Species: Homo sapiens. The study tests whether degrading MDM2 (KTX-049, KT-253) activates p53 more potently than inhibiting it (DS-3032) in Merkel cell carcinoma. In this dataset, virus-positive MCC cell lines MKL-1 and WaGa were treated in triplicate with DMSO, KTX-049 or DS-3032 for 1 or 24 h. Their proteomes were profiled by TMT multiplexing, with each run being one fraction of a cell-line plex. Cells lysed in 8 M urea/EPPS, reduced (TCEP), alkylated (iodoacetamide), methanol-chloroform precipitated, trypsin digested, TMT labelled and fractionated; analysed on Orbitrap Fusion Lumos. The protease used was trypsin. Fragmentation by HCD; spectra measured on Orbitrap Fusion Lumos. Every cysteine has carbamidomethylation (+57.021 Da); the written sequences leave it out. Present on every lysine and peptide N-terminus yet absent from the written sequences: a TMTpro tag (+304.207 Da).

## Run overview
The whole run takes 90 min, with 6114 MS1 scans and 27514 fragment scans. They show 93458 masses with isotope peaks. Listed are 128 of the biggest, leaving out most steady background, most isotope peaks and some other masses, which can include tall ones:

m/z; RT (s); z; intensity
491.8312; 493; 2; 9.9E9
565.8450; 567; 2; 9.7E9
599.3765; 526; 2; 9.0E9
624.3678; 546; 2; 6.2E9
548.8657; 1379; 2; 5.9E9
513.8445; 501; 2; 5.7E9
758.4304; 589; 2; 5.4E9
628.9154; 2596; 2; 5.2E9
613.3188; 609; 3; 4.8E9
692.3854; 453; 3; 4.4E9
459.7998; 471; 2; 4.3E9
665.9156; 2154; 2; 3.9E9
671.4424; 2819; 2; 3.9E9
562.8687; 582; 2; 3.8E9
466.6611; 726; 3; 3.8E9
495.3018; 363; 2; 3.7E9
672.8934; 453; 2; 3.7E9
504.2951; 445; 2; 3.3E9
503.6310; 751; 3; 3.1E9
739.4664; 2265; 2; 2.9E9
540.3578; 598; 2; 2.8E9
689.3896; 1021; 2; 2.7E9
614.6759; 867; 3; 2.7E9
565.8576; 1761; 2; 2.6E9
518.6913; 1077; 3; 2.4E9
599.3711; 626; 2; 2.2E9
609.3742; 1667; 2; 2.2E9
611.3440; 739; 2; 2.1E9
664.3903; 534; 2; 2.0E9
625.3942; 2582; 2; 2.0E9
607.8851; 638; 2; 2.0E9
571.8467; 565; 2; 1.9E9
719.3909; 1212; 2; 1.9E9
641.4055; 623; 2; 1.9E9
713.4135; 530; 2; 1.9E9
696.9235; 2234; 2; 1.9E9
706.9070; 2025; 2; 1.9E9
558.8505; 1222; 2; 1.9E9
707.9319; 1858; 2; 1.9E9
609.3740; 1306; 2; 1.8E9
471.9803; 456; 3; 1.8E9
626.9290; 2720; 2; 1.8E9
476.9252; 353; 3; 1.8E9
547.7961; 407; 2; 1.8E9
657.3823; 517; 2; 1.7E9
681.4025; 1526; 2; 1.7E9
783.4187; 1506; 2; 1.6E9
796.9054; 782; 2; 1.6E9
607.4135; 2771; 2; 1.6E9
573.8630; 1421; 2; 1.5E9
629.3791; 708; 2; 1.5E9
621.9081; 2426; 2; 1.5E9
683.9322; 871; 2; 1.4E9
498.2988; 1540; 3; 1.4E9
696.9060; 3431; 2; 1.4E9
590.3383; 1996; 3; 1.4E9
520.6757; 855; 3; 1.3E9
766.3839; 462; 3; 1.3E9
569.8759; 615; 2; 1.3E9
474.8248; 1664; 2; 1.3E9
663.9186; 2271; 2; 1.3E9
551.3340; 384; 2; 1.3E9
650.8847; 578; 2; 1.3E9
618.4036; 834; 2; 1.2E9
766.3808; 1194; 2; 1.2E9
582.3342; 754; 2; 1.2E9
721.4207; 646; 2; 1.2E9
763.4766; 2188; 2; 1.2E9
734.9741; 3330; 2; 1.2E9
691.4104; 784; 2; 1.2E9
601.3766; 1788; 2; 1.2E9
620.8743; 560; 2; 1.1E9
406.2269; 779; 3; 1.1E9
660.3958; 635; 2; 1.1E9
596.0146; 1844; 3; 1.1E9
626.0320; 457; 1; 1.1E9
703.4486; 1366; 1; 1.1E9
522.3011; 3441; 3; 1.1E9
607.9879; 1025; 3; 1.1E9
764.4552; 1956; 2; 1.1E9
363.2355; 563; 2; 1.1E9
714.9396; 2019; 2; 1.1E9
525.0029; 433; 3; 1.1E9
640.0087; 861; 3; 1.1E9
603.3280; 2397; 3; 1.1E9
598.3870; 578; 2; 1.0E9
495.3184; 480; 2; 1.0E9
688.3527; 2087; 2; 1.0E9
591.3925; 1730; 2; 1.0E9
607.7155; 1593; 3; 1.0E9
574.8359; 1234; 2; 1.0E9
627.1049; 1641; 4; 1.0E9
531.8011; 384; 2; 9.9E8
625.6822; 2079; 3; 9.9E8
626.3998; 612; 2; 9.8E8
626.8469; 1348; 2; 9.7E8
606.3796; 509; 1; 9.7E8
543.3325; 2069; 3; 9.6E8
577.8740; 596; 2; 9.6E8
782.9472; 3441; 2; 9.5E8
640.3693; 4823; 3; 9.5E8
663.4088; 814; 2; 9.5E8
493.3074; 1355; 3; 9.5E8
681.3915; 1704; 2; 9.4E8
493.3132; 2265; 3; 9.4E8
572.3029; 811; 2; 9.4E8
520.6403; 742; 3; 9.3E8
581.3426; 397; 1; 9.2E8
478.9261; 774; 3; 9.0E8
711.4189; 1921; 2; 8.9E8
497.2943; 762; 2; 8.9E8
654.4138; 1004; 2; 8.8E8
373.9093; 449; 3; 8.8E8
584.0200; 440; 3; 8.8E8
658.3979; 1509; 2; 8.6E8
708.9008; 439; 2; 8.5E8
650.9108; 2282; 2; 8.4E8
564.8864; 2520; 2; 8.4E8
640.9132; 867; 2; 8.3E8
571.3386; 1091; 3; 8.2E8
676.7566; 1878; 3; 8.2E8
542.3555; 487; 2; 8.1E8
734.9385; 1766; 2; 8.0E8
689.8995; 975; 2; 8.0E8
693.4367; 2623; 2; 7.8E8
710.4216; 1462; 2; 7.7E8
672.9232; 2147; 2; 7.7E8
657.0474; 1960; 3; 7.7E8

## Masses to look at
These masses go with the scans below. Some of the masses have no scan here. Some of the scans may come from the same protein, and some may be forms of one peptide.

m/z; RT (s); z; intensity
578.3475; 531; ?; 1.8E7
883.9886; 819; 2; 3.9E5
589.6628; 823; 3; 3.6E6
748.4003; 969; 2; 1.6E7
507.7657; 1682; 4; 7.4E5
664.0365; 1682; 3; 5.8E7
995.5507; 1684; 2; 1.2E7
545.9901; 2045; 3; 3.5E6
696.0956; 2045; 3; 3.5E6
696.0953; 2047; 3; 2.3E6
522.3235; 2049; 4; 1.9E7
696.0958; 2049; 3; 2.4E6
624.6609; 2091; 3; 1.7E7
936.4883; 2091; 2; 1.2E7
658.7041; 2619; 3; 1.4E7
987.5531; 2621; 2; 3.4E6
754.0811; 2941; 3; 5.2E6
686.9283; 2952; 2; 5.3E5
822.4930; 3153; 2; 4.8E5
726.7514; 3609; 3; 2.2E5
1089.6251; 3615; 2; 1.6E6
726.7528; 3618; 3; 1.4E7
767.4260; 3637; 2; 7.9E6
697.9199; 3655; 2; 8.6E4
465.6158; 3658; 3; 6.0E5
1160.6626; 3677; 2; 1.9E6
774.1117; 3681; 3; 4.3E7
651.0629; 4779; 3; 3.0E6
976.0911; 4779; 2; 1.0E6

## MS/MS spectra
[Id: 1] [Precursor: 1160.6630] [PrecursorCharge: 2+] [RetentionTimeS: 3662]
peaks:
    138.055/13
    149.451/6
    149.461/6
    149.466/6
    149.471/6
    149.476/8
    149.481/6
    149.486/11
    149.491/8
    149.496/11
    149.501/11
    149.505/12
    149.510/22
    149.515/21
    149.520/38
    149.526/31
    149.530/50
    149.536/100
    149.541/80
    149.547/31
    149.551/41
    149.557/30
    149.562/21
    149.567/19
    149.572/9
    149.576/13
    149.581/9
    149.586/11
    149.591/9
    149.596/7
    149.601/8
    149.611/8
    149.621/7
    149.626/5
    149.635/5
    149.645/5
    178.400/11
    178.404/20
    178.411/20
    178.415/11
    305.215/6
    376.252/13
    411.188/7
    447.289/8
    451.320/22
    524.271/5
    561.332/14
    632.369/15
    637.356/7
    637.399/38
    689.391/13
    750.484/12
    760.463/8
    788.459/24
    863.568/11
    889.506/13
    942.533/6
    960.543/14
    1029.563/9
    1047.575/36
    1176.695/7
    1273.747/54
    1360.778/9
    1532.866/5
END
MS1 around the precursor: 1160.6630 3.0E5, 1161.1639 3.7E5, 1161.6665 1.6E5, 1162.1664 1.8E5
What it could be:
1. AANAGVTASPPTDLIWK (confidence 99%)
Source protein: Lamin-B1 (LMNB1, P20700)
Explained peaks: 305.215 = intact tag; 376.252 = b(1)+; 411.188 = internal-PPTD; 447.289 = b(2)+; 451.320 = y(1)+; 524.271 = internal-PPTDL; 561.332 = b(3)+; 632.369 = b(4)+; 637.356 = internal-PPTDLI; 637.399 = y(2)+; 689.391 = b(5)+; 750.484 = y(3)+; 760.463 = a(6)+; 788.459 = b(6)+; 863.568 = y(4)+; 889.506 = b(7)+; 942.533 = b(8)-H2O+; 960.543 = b(8)+; 1029.563 = b(9)-H2O+; 1047.575 = b(9)+; 1176.695 = y(7)+; 1273.747 = y(8)+; 1360.778 = y(9)+; 1532.866 = y(11)+

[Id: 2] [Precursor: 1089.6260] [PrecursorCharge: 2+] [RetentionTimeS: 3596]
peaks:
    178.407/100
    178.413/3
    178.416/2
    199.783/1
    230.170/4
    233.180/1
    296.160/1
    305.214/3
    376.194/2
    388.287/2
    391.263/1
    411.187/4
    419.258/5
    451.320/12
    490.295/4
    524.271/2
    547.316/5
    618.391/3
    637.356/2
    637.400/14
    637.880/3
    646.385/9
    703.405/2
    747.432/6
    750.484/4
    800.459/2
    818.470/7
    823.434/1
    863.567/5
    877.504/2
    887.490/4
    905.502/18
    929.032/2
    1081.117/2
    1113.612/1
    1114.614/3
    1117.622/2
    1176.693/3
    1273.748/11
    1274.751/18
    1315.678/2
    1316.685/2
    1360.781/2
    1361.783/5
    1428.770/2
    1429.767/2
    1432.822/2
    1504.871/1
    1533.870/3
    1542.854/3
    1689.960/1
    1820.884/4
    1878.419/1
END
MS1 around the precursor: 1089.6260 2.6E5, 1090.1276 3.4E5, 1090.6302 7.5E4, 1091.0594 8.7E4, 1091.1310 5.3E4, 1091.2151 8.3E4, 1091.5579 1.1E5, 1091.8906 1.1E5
Compared with scan 1, the neutral mass is about 142.07 Da lighter. Shared peaks include that scan's y(1)+, y(2)+, y(3)+, y(4)+, y(7)+, y(8)+ and y(9)+. Moved by the same mass: scan 1's b(3)+ to 419.258 (b(1)+ here), b(4)+ to 490.295 (b(2)+ here), b(5)+ to 547.316 (b(3)+ here), b(6)+ to 646.385 (b(4)+ here), b(7)+ to 747.432 (b(5)+ here).
What it could be:
1. NAGVTASPPTDLIWK (confidence 99%)
Source protein: Lamin-B1 (LMNB1, P20700)
Explained peaks: 296.160 = internal-PPT; 305.214 = intact tag; 391.263 = a(1)+; 411.187 = internal-PPTD; 419.258 = b(1)+; 451.320 = y(1)+; 490.295 = b(2)+; 524.271 = internal-PPTDL; 547.316 = b(3)+; 618.391 = a(4)+; 637.356 = internal-PPTDLI; 637.400 = y(2)+; 646.385 = b(4)+; 747.432 = b(5)+; 750.484 = y(3)+; 800.459 = b(6)-H2O+; 818.470 = b(6)+; 863.567 = y(4)+; 877.504 = a(7)+; 887.490 = b(7)-H2O+; 905.502 = b(7)+; 1081.117 = precursor-NH3++; 1176.693 = y(7)+; 1273.748 = y(8)+; 1315.678 = b(11)+; 1316.685 = b(11)+ 13C; 1360.781 = y(9)+; 1428.770 = b(12)+; 1429.767 = b(12)+ 13C

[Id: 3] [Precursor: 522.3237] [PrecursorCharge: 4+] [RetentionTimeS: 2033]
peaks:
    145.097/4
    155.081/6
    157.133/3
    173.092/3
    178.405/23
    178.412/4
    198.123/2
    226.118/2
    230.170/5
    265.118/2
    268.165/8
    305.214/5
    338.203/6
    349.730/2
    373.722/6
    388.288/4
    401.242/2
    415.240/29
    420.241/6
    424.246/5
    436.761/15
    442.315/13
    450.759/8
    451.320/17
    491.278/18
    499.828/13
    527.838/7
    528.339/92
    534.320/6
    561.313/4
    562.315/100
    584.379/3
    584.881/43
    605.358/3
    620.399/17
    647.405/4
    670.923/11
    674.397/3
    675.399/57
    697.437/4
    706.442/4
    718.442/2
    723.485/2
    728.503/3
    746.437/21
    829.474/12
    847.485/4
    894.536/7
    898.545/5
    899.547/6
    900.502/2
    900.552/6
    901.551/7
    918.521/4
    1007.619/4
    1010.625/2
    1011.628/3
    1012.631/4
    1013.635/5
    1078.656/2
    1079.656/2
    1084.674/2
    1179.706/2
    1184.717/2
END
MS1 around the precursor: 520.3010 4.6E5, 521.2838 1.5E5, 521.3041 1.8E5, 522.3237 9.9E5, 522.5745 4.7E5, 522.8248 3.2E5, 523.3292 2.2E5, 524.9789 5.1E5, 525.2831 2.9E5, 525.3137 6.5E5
What it could be:
1. DAALATALGDKK (confidence 99%)
Source protein: Lamin-B1 (LMNB1, P20700)
Explained peaks: 145.097 = internal-AT-CO; 155.081 = internal-AT-H2O; 173.092 = internal-AT; 305.214 = intact tag; 420.241 = b(1)+; 442.315 = y(2)++; 451.320 = y(1)+; 491.278 = b(2)+; 499.828 = y(3)++; 528.339 = y(4)++; 534.320 = a(3)+; 562.315 = b(3)+; 584.881 = y(5)++; 605.358 = internal-GDK; 620.399 = y(6)++; 647.405 = a(4)+; 670.923 = y(7)++; 675.399 = b(4)+; 697.437 = y(8)-H2O++; 706.442 = y(8)++; 718.442 = a(5)+; 746.437 = b(5)+; 829.474 = b(6)-H2O+; 847.485 = b(6)+; 918.521 = b(7)+

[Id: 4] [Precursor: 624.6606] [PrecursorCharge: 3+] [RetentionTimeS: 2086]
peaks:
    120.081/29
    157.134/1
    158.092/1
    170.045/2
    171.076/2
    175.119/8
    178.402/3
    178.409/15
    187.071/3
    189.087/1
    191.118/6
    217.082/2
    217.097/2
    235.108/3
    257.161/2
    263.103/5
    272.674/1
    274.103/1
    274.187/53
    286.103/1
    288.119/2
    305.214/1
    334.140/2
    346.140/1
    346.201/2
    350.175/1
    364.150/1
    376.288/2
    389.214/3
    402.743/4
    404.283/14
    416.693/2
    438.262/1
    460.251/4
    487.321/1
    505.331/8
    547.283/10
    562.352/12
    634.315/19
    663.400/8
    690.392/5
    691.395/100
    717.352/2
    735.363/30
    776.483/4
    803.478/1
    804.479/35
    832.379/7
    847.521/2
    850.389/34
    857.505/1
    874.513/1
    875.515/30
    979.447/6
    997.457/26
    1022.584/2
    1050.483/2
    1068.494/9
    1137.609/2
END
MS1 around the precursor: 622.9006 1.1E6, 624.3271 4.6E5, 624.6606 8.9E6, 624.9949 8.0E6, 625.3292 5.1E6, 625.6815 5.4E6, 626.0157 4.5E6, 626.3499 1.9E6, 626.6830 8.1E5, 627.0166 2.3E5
What it could be:
1. VTGELAFDTSSADVR (confidence 99%)
Source protein: Condensin-2 complex subunit G2 (NCAPG2, Q86XI2)
Explained peaks: 120.081 = Imm-F; 158.092 = y(1)-NH3+; 171.076 = internal-TS-H2O; 175.119 = y(1)+; 187.071 = internal-GE; 189.087 = internal-TS; 217.082 = internal-DT; 235.108 = internal-FD-CO; 257.161 = y(2)-NH3+; 263.103 = internal-FD; 274.103 = internal-SAD; 274.187 = y(2)+; 288.119 = internal-TGE; 305.214 = intact tag; 334.140 = internal-AFD; 346.140 = internal-FDT-H2O; 364.150 = internal-FDT; 376.288 = a(1)+; 389.214 = y(3)+; 404.283 = b(1)+; 416.693 = y(8)-H2O++; 460.251 = y(4)+; 487.321 = b(2)-H2O+; 505.331 = b(2)+; 547.283 = y(5)+; 562.352 = b(3)+; 634.315 = y(6)+; 663.400 = a(4)+; 691.395 = b(4)+; 717.352 = y(7)-H2O+; 735.363 = y(7)+; 776.483 = a(5)+; 804.479 = b(5)+; 832.379 = y(8)-H2O+; 847.521 = a(6)+; 850.389 = y(8)+; 857.505 = b(6)-H2O+; 875.515 = b(6)+; 979.447 = y(9)-H2O+; 997.457 = y(9)+; 1022.584 = b(7)+; 1050.483 = y(10)-H2O+; 1068.494 = y(10)+; 1137.609 = b(8)+

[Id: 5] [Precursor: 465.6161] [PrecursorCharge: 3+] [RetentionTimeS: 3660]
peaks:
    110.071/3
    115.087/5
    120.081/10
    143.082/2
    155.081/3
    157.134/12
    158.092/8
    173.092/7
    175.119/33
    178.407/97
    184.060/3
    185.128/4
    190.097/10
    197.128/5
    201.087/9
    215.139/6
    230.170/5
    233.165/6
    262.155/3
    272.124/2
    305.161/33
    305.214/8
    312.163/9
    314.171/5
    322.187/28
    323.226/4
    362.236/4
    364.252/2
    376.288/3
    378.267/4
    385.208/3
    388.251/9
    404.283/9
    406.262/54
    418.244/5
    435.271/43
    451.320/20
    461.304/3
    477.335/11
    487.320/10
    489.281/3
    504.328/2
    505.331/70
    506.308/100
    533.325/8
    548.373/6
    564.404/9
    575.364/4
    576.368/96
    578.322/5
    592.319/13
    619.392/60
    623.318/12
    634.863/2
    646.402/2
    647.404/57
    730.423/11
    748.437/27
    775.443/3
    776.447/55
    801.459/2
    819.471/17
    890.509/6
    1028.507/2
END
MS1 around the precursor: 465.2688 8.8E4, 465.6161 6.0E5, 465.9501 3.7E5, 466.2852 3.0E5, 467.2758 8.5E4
What it could be:
1. TVAAELAIFR (confidence 99%)
Source protein: Activating signal cointegrator 1 complex subunit 3 (ASCC3, Q8N3C0)
Explained peaks: 115.087 = internal-AA-CO; 120.081 = Imm-F; 143.082 = internal-AA; 157.134 = internal-LA-CO; 158.092 = y(1)-NH3+; 173.092 = internal-AE-CO; 175.119 = y(1)+; 185.128 = internal-LA; 201.087 = internal-AE; 272.124 = internal-AAE; 305.161 = y(2)-NH3+; 305.214 = intact tag; 314.171 = internal-AEL; 322.187 = y(2)+; 378.267 = a(1)+; 385.208 = internal-AAEL; 406.262 = b(1)+; 418.244 = y(3)-NH3+; 435.271 = y(3)+; 477.335 = a(2)+; 487.320 = b(2)-H2O+; 489.281 = y(4)-NH3+; 505.331 = b(2)+; 506.308 = y(4)+; 548.373 = a(3)+; 576.368 = b(3)+; 619.392 = y(5)+; 647.404 = b(4)+; 730.423 = y(6)-H2O+; 748.437 = y(6)+; 776.447 = b(5)+; 801.459 = y(7)-H2O+; 819.471 = y(7)+; 890.509 = y(8)+

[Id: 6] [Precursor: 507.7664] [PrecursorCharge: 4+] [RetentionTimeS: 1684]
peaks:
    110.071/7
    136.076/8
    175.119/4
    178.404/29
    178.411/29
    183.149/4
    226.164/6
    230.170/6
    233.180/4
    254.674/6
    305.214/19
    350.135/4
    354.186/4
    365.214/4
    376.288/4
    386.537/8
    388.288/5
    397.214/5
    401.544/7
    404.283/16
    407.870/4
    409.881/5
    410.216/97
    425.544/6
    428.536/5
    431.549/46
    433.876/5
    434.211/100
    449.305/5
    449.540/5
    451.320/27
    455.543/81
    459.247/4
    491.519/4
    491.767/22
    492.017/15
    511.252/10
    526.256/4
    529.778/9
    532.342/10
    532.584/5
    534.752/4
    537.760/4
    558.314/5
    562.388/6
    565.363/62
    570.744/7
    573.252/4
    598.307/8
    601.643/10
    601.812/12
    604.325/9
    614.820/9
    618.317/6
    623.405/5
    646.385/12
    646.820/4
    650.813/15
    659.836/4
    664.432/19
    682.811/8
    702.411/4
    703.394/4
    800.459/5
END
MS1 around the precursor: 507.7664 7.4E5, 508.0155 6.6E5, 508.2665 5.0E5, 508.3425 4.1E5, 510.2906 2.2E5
What it could be:
1. VQNM(ox)ALYADVGGK, carrying a calcium ion in place of two protons (+37.947 Da) at an undetermined site (confidence 90%)
Source protein: Translocon-associated protein subunit delta (SSR4, P51571)
Explained peaks: 136.076 = Imm-Y; 226.164 = y(1)++; 254.674 = y(2)++; 305.214 = intact tag; 376.288 = a(1)+; 404.283 = b(1)+; 451.320 = y(1)+; 491.767 = precursor-CH4SO++++; 492.017 = precursor-CH4SO++++ 13C; 526.256 = y(7)++; 532.342 = b(2)+; 565.363 = y(3)+; 618.317 = y(9)++; 646.385 = b(3)+; 664.432 = y(4)+; 800.459 = b(5)-CH4SO+

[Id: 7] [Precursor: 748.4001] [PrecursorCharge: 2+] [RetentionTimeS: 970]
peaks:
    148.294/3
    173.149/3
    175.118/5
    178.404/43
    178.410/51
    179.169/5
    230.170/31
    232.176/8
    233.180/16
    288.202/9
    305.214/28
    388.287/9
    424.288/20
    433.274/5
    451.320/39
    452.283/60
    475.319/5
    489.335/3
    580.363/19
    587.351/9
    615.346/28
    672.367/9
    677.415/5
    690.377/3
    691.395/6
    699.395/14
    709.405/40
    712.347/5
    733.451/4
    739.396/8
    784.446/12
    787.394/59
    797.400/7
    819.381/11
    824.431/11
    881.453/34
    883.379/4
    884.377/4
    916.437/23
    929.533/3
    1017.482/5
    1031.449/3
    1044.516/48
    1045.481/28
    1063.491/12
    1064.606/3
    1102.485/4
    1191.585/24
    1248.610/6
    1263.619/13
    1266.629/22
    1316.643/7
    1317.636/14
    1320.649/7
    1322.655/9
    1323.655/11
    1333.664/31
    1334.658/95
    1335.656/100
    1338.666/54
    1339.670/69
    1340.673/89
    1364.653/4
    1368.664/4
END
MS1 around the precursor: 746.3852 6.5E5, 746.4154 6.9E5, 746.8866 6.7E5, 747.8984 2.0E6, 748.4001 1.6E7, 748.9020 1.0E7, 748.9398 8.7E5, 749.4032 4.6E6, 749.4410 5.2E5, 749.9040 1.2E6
What it could be:
1. FYGDEEK (confidence 99%)
Source protein: Calreticulin (CALR, P27797)
Explained peaks: 305.214 = intact tag; 424.288 = a(1)+; 451.320 = y(1)+; 452.283 = b(1)+; 580.363 = y(2)+; 587.351 = a(2)+; 615.346 = b(2)+; 672.367 = b(3)+; 691.395 = y(3)-H2O+; 709.405 = y(3)+; 739.396 = precursor-H2O++; 787.394 = b(4)+; 824.431 = y(4)+; 881.453 = y(5)+; 916.437 = b(5)+; 1017.482 = a(6)+; 1044.516 = y(6)+; 1045.481 = b(6)+

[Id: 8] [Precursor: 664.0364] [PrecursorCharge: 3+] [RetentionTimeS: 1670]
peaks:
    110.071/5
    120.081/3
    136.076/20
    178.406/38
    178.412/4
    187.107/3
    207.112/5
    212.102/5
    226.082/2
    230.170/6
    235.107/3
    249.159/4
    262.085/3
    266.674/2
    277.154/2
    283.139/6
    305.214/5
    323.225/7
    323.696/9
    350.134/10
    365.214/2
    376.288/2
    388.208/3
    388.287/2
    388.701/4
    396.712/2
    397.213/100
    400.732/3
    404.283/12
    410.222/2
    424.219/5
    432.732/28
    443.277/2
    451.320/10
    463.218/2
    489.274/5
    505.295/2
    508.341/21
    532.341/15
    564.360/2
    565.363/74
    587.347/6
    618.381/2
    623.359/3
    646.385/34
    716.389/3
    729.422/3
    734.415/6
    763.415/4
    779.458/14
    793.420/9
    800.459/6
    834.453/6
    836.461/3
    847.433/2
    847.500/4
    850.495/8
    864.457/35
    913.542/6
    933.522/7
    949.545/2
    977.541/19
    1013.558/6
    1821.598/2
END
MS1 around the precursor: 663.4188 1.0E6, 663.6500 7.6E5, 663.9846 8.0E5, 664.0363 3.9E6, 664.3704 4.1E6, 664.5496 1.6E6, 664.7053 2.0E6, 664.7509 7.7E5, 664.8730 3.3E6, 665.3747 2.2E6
Against scan 6, the neutral mass is about 37.95 Da lighter. The peaks in common include that scan's b(1)+, b(2)+, b(3)+, y(1)+ and y(3)+.
What it could be:
1. VQNM(ox)ALYADVGGK (confidence 99%)
Source protein: Translocon-associated protein subunit delta (SSR4, P51571)
Explained peaks: 136.076 = Imm-Y; 207.112 = internal-YA-CO; 235.107 = internal-YA; 249.159 = internal-LY-CO; 262.085 = internal-NM(ox); 277.154 = internal-LY; 305.214 = intact tag; 350.134 = internal-YAD; 376.288 = a(1)+; 404.283 = b(1)+; 451.320 = y(1)+; 463.218 = internal-LYAD; 508.341 = y(2)+; 532.341 = b(2)+; 565.363 = y(3)+; 646.385 = b(3)+; 729.422 = b(4)-CH4SO+; 779.458 = y(5)+; 793.420 = b(4)+; 800.459 = b(5)-CH4SO+; 836.461 = a(5)+; 847.433 = b(5)-NH3+; 850.495 = y(6)+; 864.457 = b(5)+; 913.542 = b(6)-CH4SO+; 949.545 = a(6)+; 977.541 = b(6)+; 1013.558 = y(7)+

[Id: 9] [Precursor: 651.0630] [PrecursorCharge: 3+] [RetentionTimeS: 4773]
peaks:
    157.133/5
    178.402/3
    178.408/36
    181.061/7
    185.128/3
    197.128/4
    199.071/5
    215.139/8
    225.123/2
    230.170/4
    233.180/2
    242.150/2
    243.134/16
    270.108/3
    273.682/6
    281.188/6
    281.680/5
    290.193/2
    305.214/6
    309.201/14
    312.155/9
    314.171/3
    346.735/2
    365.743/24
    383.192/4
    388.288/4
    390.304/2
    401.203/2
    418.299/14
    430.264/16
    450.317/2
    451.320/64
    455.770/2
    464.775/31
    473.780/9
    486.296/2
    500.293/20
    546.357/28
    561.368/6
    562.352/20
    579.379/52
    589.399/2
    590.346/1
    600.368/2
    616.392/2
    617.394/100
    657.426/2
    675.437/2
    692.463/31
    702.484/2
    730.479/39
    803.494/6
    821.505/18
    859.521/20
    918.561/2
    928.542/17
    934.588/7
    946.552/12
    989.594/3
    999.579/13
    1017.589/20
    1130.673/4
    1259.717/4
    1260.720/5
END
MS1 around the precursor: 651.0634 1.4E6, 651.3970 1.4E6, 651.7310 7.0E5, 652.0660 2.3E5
What it could be:
1. IQALESALELQK (confidence 99%)
Source protein: Protein FAM184B (FAM184B, Q9ULE4)
Explained peaks: 157.133 = internal-AL-CO; 185.128 = internal-AL; 215.139 = internal-LE-CO; 225.123 = internal-LE-H2O; 242.150 = internal-LQ; 243.134 = internal-LE; 281.680 = y(2)-NH3++; 290.193 = y(2)++; 305.214 = intact tag; 314.171 = internal-ALE; 346.735 = y(3)++; 390.304 = a(1)+; 401.203 = internal-ALES; 418.299 = b(1)+; 451.320 = y(1)+; 546.357 = b(2)+; 561.368 = y(2)-H2O+; 562.352 = y(2)-NH3+; 579.379 = y(2)+; 589.399 = a(3)+; 600.368 = b(3)-NH3+; 617.394 = b(3)+; 675.437 = y(3)-NH3+; 692.463 = y(3)+; 702.484 = a(4)+; 730.479 = b(4)+; 803.494 = y(4)-H2O+; 821.505 = y(4)+; 859.521 = b(5)+; 918.561 = a(6)+; 928.542 = b(6)-H2O+; 934.588 = y(5)+; 946.552 = b(6)+; 989.594 = a(7)+; 999.579 = b(7)-H2O+; 1017.589 = b(7)+; 1130.673 = b(8)+; 1259.717 = b(9)+; 1260.720 = b(9)+ 13C

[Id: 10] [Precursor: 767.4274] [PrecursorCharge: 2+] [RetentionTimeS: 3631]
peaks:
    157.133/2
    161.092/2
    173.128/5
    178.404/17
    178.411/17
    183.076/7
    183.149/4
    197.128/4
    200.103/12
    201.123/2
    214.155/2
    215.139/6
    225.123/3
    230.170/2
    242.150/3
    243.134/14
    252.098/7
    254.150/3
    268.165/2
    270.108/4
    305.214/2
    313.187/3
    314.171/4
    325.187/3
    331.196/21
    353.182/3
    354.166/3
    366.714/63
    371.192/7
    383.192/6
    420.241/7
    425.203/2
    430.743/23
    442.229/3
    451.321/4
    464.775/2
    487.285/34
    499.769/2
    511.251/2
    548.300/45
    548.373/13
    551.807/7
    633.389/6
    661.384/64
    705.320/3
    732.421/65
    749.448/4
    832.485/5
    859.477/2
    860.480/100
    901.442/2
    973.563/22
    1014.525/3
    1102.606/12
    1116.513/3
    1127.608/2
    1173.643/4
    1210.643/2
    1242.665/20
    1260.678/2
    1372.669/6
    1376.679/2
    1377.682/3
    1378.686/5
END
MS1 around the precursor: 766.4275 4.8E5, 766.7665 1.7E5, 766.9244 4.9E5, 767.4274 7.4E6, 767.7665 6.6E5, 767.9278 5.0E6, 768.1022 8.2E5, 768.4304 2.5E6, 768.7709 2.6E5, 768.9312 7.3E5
What it could be:
1. DQIAQLEASLAA (confidence 99%)
Source protein: Lamin-B1 (LMNB1, P20700)
Explained peaks: 161.092 = y(2)+; 173.128 = internal-SL-CO; 200.103 = internal-AQ; 201.123 = internal-SL; 214.155 = internal-QI-CO; 215.139 = internal-LE-CO; 225.123 = internal-LE-H2O; 242.150 = internal-QI; 243.134 = internal-LE; 305.214 = intact tag; 313.187 = internal-QIA; 314.171 = internal-LEA; 353.182 = internal-QLE-H2O; 371.192 = internal-QLE; 420.241 = b(1)+; 442.229 = internal-AQLE; 548.300 = b(2)+; 633.389 = a(3)+; 661.384 = b(3)+; 732.421 = b(4)+; 832.485 = a(5)+; 860.480 = b(5)+; 973.563 = b(6)+; 1102.606 = b(7)+; 1173.643 = b(8)+; 1242.665 = b(9)-H2O+; 1260.678 = b(9)+

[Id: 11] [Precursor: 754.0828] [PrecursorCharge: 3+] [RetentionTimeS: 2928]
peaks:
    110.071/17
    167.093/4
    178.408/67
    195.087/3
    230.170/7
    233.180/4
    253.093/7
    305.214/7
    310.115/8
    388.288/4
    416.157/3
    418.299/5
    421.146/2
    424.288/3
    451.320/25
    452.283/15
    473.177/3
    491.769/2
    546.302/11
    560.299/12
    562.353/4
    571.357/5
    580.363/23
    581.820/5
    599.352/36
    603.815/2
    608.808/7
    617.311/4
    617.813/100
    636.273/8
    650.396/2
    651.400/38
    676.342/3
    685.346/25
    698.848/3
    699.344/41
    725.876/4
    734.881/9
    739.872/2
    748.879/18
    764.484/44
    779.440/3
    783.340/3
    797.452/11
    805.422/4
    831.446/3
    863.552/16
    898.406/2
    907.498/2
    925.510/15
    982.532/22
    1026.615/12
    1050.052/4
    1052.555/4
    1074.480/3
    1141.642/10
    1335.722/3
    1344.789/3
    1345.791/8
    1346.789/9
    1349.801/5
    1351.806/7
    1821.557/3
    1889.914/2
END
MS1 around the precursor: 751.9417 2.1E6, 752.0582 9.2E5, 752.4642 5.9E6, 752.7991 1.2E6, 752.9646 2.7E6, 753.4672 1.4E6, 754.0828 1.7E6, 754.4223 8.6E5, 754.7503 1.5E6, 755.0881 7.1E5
What it could be:
1. FFPTQGHDYVLAEK (confidence 99%)
Source protein: Activating signal cointegrator 1 complex subunit 3 (ASCC3, Q8N3C0)
Explained peaks: 110.071 = Imm-H; 167.093 = internal-GH-CO; 195.087 = internal-GH; 253.093 = internal-HD; 305.214 = intact tag; 310.115 = internal-GHD; 416.157 = internal-HDY; 424.288 = a(1)+; 451.320 = y(1)+; 452.283 = b(1)+; 473.177 = internal-GHDY; 560.299 = b(7)++; 562.353 = y(2)-H2O+; 571.357 = a(2)+; 580.363 = y(2)+; 599.352 = b(2)+; 608.808 = b(8)-H2O++; 617.813 = b(8)++; 636.273 = internal-PTQGHD; 651.400 = y(3)+; 699.344 = b(9)++; 739.872 = b(10)-H2O++; 748.879 = b(10)++; 764.484 = y(4)+; 779.440 = b(4)-H2O+; 797.452 = b(4)+; 805.422 = b(11)++; 831.446 = y(12)++; 863.552 = y(5)+; 907.498 = b(5)-H2O+; 925.510 = b(5)+; 982.532 = b(6)+; 1026.615 = y(6)+; 1141.642 = y(7)+; 1335.722 = y(9)+

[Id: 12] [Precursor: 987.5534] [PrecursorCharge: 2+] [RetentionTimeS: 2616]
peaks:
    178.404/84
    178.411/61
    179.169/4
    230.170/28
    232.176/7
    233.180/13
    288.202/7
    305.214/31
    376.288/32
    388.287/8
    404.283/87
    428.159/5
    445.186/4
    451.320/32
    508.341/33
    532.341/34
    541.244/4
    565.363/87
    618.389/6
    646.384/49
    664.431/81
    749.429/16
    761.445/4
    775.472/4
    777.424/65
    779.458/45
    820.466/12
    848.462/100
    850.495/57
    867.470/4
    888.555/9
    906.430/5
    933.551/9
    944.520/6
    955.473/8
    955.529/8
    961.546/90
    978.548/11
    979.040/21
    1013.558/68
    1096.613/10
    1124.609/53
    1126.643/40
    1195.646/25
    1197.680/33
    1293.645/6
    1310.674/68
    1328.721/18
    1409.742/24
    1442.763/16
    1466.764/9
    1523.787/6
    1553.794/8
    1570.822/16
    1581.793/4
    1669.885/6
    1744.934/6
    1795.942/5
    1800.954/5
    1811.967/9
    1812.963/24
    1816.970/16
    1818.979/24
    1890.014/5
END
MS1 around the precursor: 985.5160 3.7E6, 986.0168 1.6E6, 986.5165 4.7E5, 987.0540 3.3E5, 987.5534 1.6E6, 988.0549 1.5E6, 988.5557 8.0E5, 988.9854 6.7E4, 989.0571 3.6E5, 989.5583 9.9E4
Compared with scan 8, the neutral mass is about 16.00 Da lighter. Shared peaks include scan 8's b(2)+, b(3)+, y(1)+, y(2)+, y(3)+, y(5)+, y(6)+ and y(7)+. Shifted by that mass: scan 8's b(4)+ to 777.424, b(5)+ to 848.462, b(6)+ to 961.546.
What it could be:
1. VQNMALYADVGGK (confidence 99%)
Source protein: Translocon-associated protein subunit delta (SSR4, P51571)
Explained peaks: 305.214 = intact tag; 376.288 = a(1)+; 404.283 = b(1)+; 445.186 = internal-QNMA; 451.320 = y(1)+; 508.341 = y(2)+; 532.341 = b(2)+; 565.363 = y(3)+; 618.389 = a(3)+; 646.384 = b(3)+; 664.431 = y(4)+; 749.429 = a(4)+; 761.445 = y(5)-H2O+; 777.424 = b(4)+; 779.458 = y(5)+; 820.466 = a(5)+; 848.462 = b(5)+; 850.495 = y(6)+; 933.551 = a(6)+; 944.520 = b(6)-NH3+; 961.546 = b(6)+; 978.548 = precursor-H2O++; 979.040 = precursor-NH3++; 1013.558 = y(7)+; 1096.613 = a(7)+; 1124.609 = b(7)+; 1126.643 = y(8)+; 1195.646 = b(8)+; 1197.680 = y(9)+; 1293.645 = b(9)-NH3+; 1310.674 = b(9)+; 1328.721 = y(10)+; 1409.742 = b(10)+; 1442.763 = y(11)+; 1466.764 = b(11)+; 1523.787 = b(12)+; 1553.794 = y(12)-NH3+; 1570.822 = y(12)+

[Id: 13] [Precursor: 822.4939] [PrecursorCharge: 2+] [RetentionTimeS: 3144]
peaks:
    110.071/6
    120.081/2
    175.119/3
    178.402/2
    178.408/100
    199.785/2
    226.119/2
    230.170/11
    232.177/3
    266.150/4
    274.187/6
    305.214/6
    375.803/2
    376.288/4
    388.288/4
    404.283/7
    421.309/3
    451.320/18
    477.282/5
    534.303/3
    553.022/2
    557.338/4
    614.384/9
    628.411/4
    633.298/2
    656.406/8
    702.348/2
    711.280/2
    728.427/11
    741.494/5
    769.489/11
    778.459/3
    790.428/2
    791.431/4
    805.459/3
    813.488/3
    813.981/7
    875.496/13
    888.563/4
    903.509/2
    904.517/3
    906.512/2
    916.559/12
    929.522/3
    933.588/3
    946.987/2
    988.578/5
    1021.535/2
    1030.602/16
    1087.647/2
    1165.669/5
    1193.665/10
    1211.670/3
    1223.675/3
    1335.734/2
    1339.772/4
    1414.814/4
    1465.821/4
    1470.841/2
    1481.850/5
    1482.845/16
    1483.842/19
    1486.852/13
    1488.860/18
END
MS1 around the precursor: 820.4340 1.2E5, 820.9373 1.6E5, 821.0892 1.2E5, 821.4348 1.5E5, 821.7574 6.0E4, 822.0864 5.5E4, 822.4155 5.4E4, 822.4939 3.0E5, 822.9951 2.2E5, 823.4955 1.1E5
What it could be:
1. VH(ox)VIFNYK (confidence 90%)
Source protein: Calreticulin (CALR, P27797)
Explained peaks: 110.071 = Imm-H; 120.081 = Imm-F; 305.214 = intact tag; 376.288 = a(1)+; 404.283 = b(1)+; 451.320 = y(1)+; 557.338 = b(2)+; 614.384 = y(2)+; 628.411 = a(3)+; 656.406 = b(3)+; 728.427 = y(3)+; 741.494 = a(4)+; 769.489 = b(4)+; 813.488 = precursor-H2O++; 813.981 = precursor-NH3++; 875.496 = y(4)+; 888.563 = a(5)+; 916.559 = b(5)+; 988.578 = y(5)+; 1030.602 = b(6)+; 1087.647 = y(6)+; 1165.669 = a(7)+; 1193.665 = b(7)+; 1223.675 = y(7)-NH3+

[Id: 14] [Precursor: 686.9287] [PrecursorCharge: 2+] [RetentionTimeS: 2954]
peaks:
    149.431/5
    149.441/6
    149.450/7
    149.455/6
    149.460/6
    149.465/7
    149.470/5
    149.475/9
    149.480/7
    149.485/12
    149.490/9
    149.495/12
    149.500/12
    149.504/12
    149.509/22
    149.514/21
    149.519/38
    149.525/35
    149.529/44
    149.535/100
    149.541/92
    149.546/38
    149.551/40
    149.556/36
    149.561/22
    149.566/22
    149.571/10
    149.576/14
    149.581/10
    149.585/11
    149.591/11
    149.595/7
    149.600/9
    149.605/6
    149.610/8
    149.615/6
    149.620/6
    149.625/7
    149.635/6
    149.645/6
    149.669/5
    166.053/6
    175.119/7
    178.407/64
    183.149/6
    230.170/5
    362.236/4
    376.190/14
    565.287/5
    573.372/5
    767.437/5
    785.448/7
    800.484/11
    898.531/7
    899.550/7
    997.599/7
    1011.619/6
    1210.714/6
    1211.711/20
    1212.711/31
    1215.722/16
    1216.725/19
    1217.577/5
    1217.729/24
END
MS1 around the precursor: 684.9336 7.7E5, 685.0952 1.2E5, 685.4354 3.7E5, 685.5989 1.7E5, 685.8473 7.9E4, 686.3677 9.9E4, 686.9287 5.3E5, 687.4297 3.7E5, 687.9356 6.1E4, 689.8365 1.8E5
What it could be:
1. GPVLEVIVSR (confidence 90%)
Source protein: Activating signal cointegrator 1 complex subunit 3 (ASCC3, Q8N3C0)
Explained peaks: 175.119 = y(1)+; 362.236 = b(1)+; 573.372 = y(5)+; 800.484 = b(5)+; 899.550 = b(6)+; 1011.619 = y(9)+

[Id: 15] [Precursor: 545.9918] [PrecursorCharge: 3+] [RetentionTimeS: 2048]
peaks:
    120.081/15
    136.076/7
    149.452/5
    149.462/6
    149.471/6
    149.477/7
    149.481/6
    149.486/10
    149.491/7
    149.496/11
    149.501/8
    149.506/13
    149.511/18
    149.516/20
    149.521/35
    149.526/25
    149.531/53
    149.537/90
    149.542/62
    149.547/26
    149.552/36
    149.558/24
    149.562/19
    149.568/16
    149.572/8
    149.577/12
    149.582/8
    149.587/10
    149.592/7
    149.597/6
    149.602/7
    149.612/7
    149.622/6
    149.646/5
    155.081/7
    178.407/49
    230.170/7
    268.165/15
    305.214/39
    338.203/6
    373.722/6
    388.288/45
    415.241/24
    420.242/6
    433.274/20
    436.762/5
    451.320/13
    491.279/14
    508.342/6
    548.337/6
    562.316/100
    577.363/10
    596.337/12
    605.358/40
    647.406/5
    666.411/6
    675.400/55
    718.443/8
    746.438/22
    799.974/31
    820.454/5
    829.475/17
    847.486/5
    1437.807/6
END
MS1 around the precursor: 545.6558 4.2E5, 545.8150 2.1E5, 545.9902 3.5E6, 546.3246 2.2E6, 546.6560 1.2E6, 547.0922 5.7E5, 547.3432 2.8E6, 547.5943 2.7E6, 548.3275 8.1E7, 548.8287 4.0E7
Compared with scan 3, this peptide measures about 450.31 Da lighter. Shared peaks include scan 3's b(1)+, b(2)+, b(3)+, b(4)+, b(5)+, b(6)+ and y(1)+.
What it could be:
1. DAALATALGD(-h2o)K (confidence 90%)
Source protein: Lamin-B1 (LMNB1, P20700)
Explained peaks: 305.214 = intact tag; 420.242 = b(1)+; 436.762 = y(6)-H2O++; 451.320 = y(1)+; 491.279 = b(2)+; 548.337 = y(2)+; 562.316 = b(3)+; 605.358 = y(3)+; 647.406 = a(4)+; 675.400 = b(4)+; 718.443 = y(4)+; 746.438 = b(5)+; 829.475 = b(6)-H2O+; 847.486 = b(6)+

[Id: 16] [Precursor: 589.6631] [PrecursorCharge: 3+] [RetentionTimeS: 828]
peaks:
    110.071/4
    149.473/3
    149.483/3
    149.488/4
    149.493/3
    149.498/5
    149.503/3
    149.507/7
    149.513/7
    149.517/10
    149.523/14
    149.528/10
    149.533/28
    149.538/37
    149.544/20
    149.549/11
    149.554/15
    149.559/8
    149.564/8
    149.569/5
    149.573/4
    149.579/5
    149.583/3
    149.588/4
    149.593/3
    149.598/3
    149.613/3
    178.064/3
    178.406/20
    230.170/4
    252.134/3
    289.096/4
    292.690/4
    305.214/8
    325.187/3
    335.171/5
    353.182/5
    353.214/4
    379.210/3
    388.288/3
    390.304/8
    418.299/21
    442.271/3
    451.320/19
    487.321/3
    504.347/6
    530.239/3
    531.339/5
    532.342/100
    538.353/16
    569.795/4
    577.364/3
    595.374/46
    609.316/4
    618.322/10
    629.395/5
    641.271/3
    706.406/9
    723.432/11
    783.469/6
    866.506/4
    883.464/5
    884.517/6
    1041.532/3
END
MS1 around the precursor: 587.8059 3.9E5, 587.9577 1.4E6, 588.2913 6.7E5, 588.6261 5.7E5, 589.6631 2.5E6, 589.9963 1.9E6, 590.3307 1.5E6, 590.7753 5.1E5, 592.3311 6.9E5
What it could be:
1. INPPGTCQGSK (confidence 99%)
Source protein: Protein FAM184B (FAM184B, Q9ULE4)
Explained peaks: 252.134 = internal-PPG; 289.096 = internal-CQ; 305.214 = intact tag; 353.182 = internal-PPGT; 353.214 = y(4)-H2O++; 390.304 = a(1)+; 418.299 = b(1)+; 451.320 = y(1)+; 504.347 = a(2)+; 532.342 = b(2)+; 538.353 = y(2)+; 569.795 = y(8)++; 577.364 = y(3)-H2O+; 595.374 = y(3)+; 609.316 = y(9)-H2O++; 618.322 = y(9)++; 629.395 = b(3)+; 641.271 = internal-PPGTCQ; 706.406 = y(4)-NH3+; 723.432 = y(4)+; 783.469 = b(5)+; 866.506 = b(6)-H2O+; 883.464 = y(5)+; 884.517 = b(6)+; 1041.532 = y(7)+

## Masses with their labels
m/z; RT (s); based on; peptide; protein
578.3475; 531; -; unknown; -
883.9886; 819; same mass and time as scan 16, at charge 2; INPPGTCQGSK; FAM184B
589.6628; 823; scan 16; INPPGTCQGSK; FAM184B
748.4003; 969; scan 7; FYGDEEK; CALR
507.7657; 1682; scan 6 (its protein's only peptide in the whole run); VQNM(ox)ALYADVGGK + a calcium ion in place of two protons (+37.947 Da) (site open); SSR4 (rests on one peptide)
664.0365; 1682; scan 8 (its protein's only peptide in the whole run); VQNM(ox)ALYADVGGK; SSR4 (rests on one peptide)
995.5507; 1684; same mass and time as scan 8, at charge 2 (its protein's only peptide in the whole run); VQNM(ox)ALYADVGGK; SSR4 (rests on one peptide)
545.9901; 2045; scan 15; DAALATALGD(-h2o)K; LMNB1
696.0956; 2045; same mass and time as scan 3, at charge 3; DAALATALGDKK; LMNB1
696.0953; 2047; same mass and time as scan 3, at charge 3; DAALATALGDKK; LMNB1
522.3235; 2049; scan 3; DAALATALGDKK; LMNB1
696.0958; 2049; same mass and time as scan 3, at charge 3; DAALATALGDKK; LMNB1
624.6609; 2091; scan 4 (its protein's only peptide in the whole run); VTGELAFDTSSADVR; NCAPG2 (rests on one peptide)
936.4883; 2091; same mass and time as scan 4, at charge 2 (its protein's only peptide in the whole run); VTGELAFDTSSADVR; NCAPG2 (rests on one peptide)
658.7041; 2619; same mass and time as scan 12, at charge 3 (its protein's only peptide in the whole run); VQNMALYADVGGK; SSR4 (rests on one peptide)
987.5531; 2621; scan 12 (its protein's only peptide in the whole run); VQNMALYADVGGK; SSR4 (rests on one peptide)
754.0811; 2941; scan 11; FFPTQGHDYVLAEK; ASCC3
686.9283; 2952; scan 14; GPVLEVIVSR; ASCC3
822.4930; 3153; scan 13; VH(ox)VIFNYK; CALR
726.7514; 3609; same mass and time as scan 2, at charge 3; NAGVTASPPTDLIWK; LMNB1
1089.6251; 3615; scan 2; NAGVTASPPTDLIWK; LMNB1
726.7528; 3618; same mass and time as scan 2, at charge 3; NAGVTASPPTDLIWK; LMNB1
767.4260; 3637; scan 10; DQIAQLEASLAA; LMNB1
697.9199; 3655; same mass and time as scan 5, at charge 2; TVAAELAIFR; ASCC3
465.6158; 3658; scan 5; TVAAELAIFR; ASCC3
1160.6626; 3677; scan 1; AANAGVTASPPTDLIWK; LMNB1
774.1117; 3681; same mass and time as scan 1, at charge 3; AANAGVTASPPTDLIWK; LMNB1
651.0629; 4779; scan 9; IQALESALELQK; FAM184B
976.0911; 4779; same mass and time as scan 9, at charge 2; IQALESALELQK; FAM184B

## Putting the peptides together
- Scans 1, 2, 3, 10 and 15: 5 peptides of Lamin-B1 (LMNB1, P20700). These scans cover residues 146-157, 168-179 and 500-516 of its 586 residues.
- Scans 5, 11 and 14: 3 peptides of Activating signal cointegrator 1 complex subunit 3 (ASCC3, Q8N3C0). These scans cover residues 748-761, 1356-1365 and 1463-1472 of its 2202 residues.
- Scans 7 and 13: 2 peptides of Calreticulin (CALR, P27797). These scans cover residues 56-62 and 144-151 of its 417 residues.
- Scans 9 and 16: 2 peptides of Protein FAM184B (FAM184B, Q9ULE4). These scans cover residues 9-19 and 101-112 of its 1060 residues.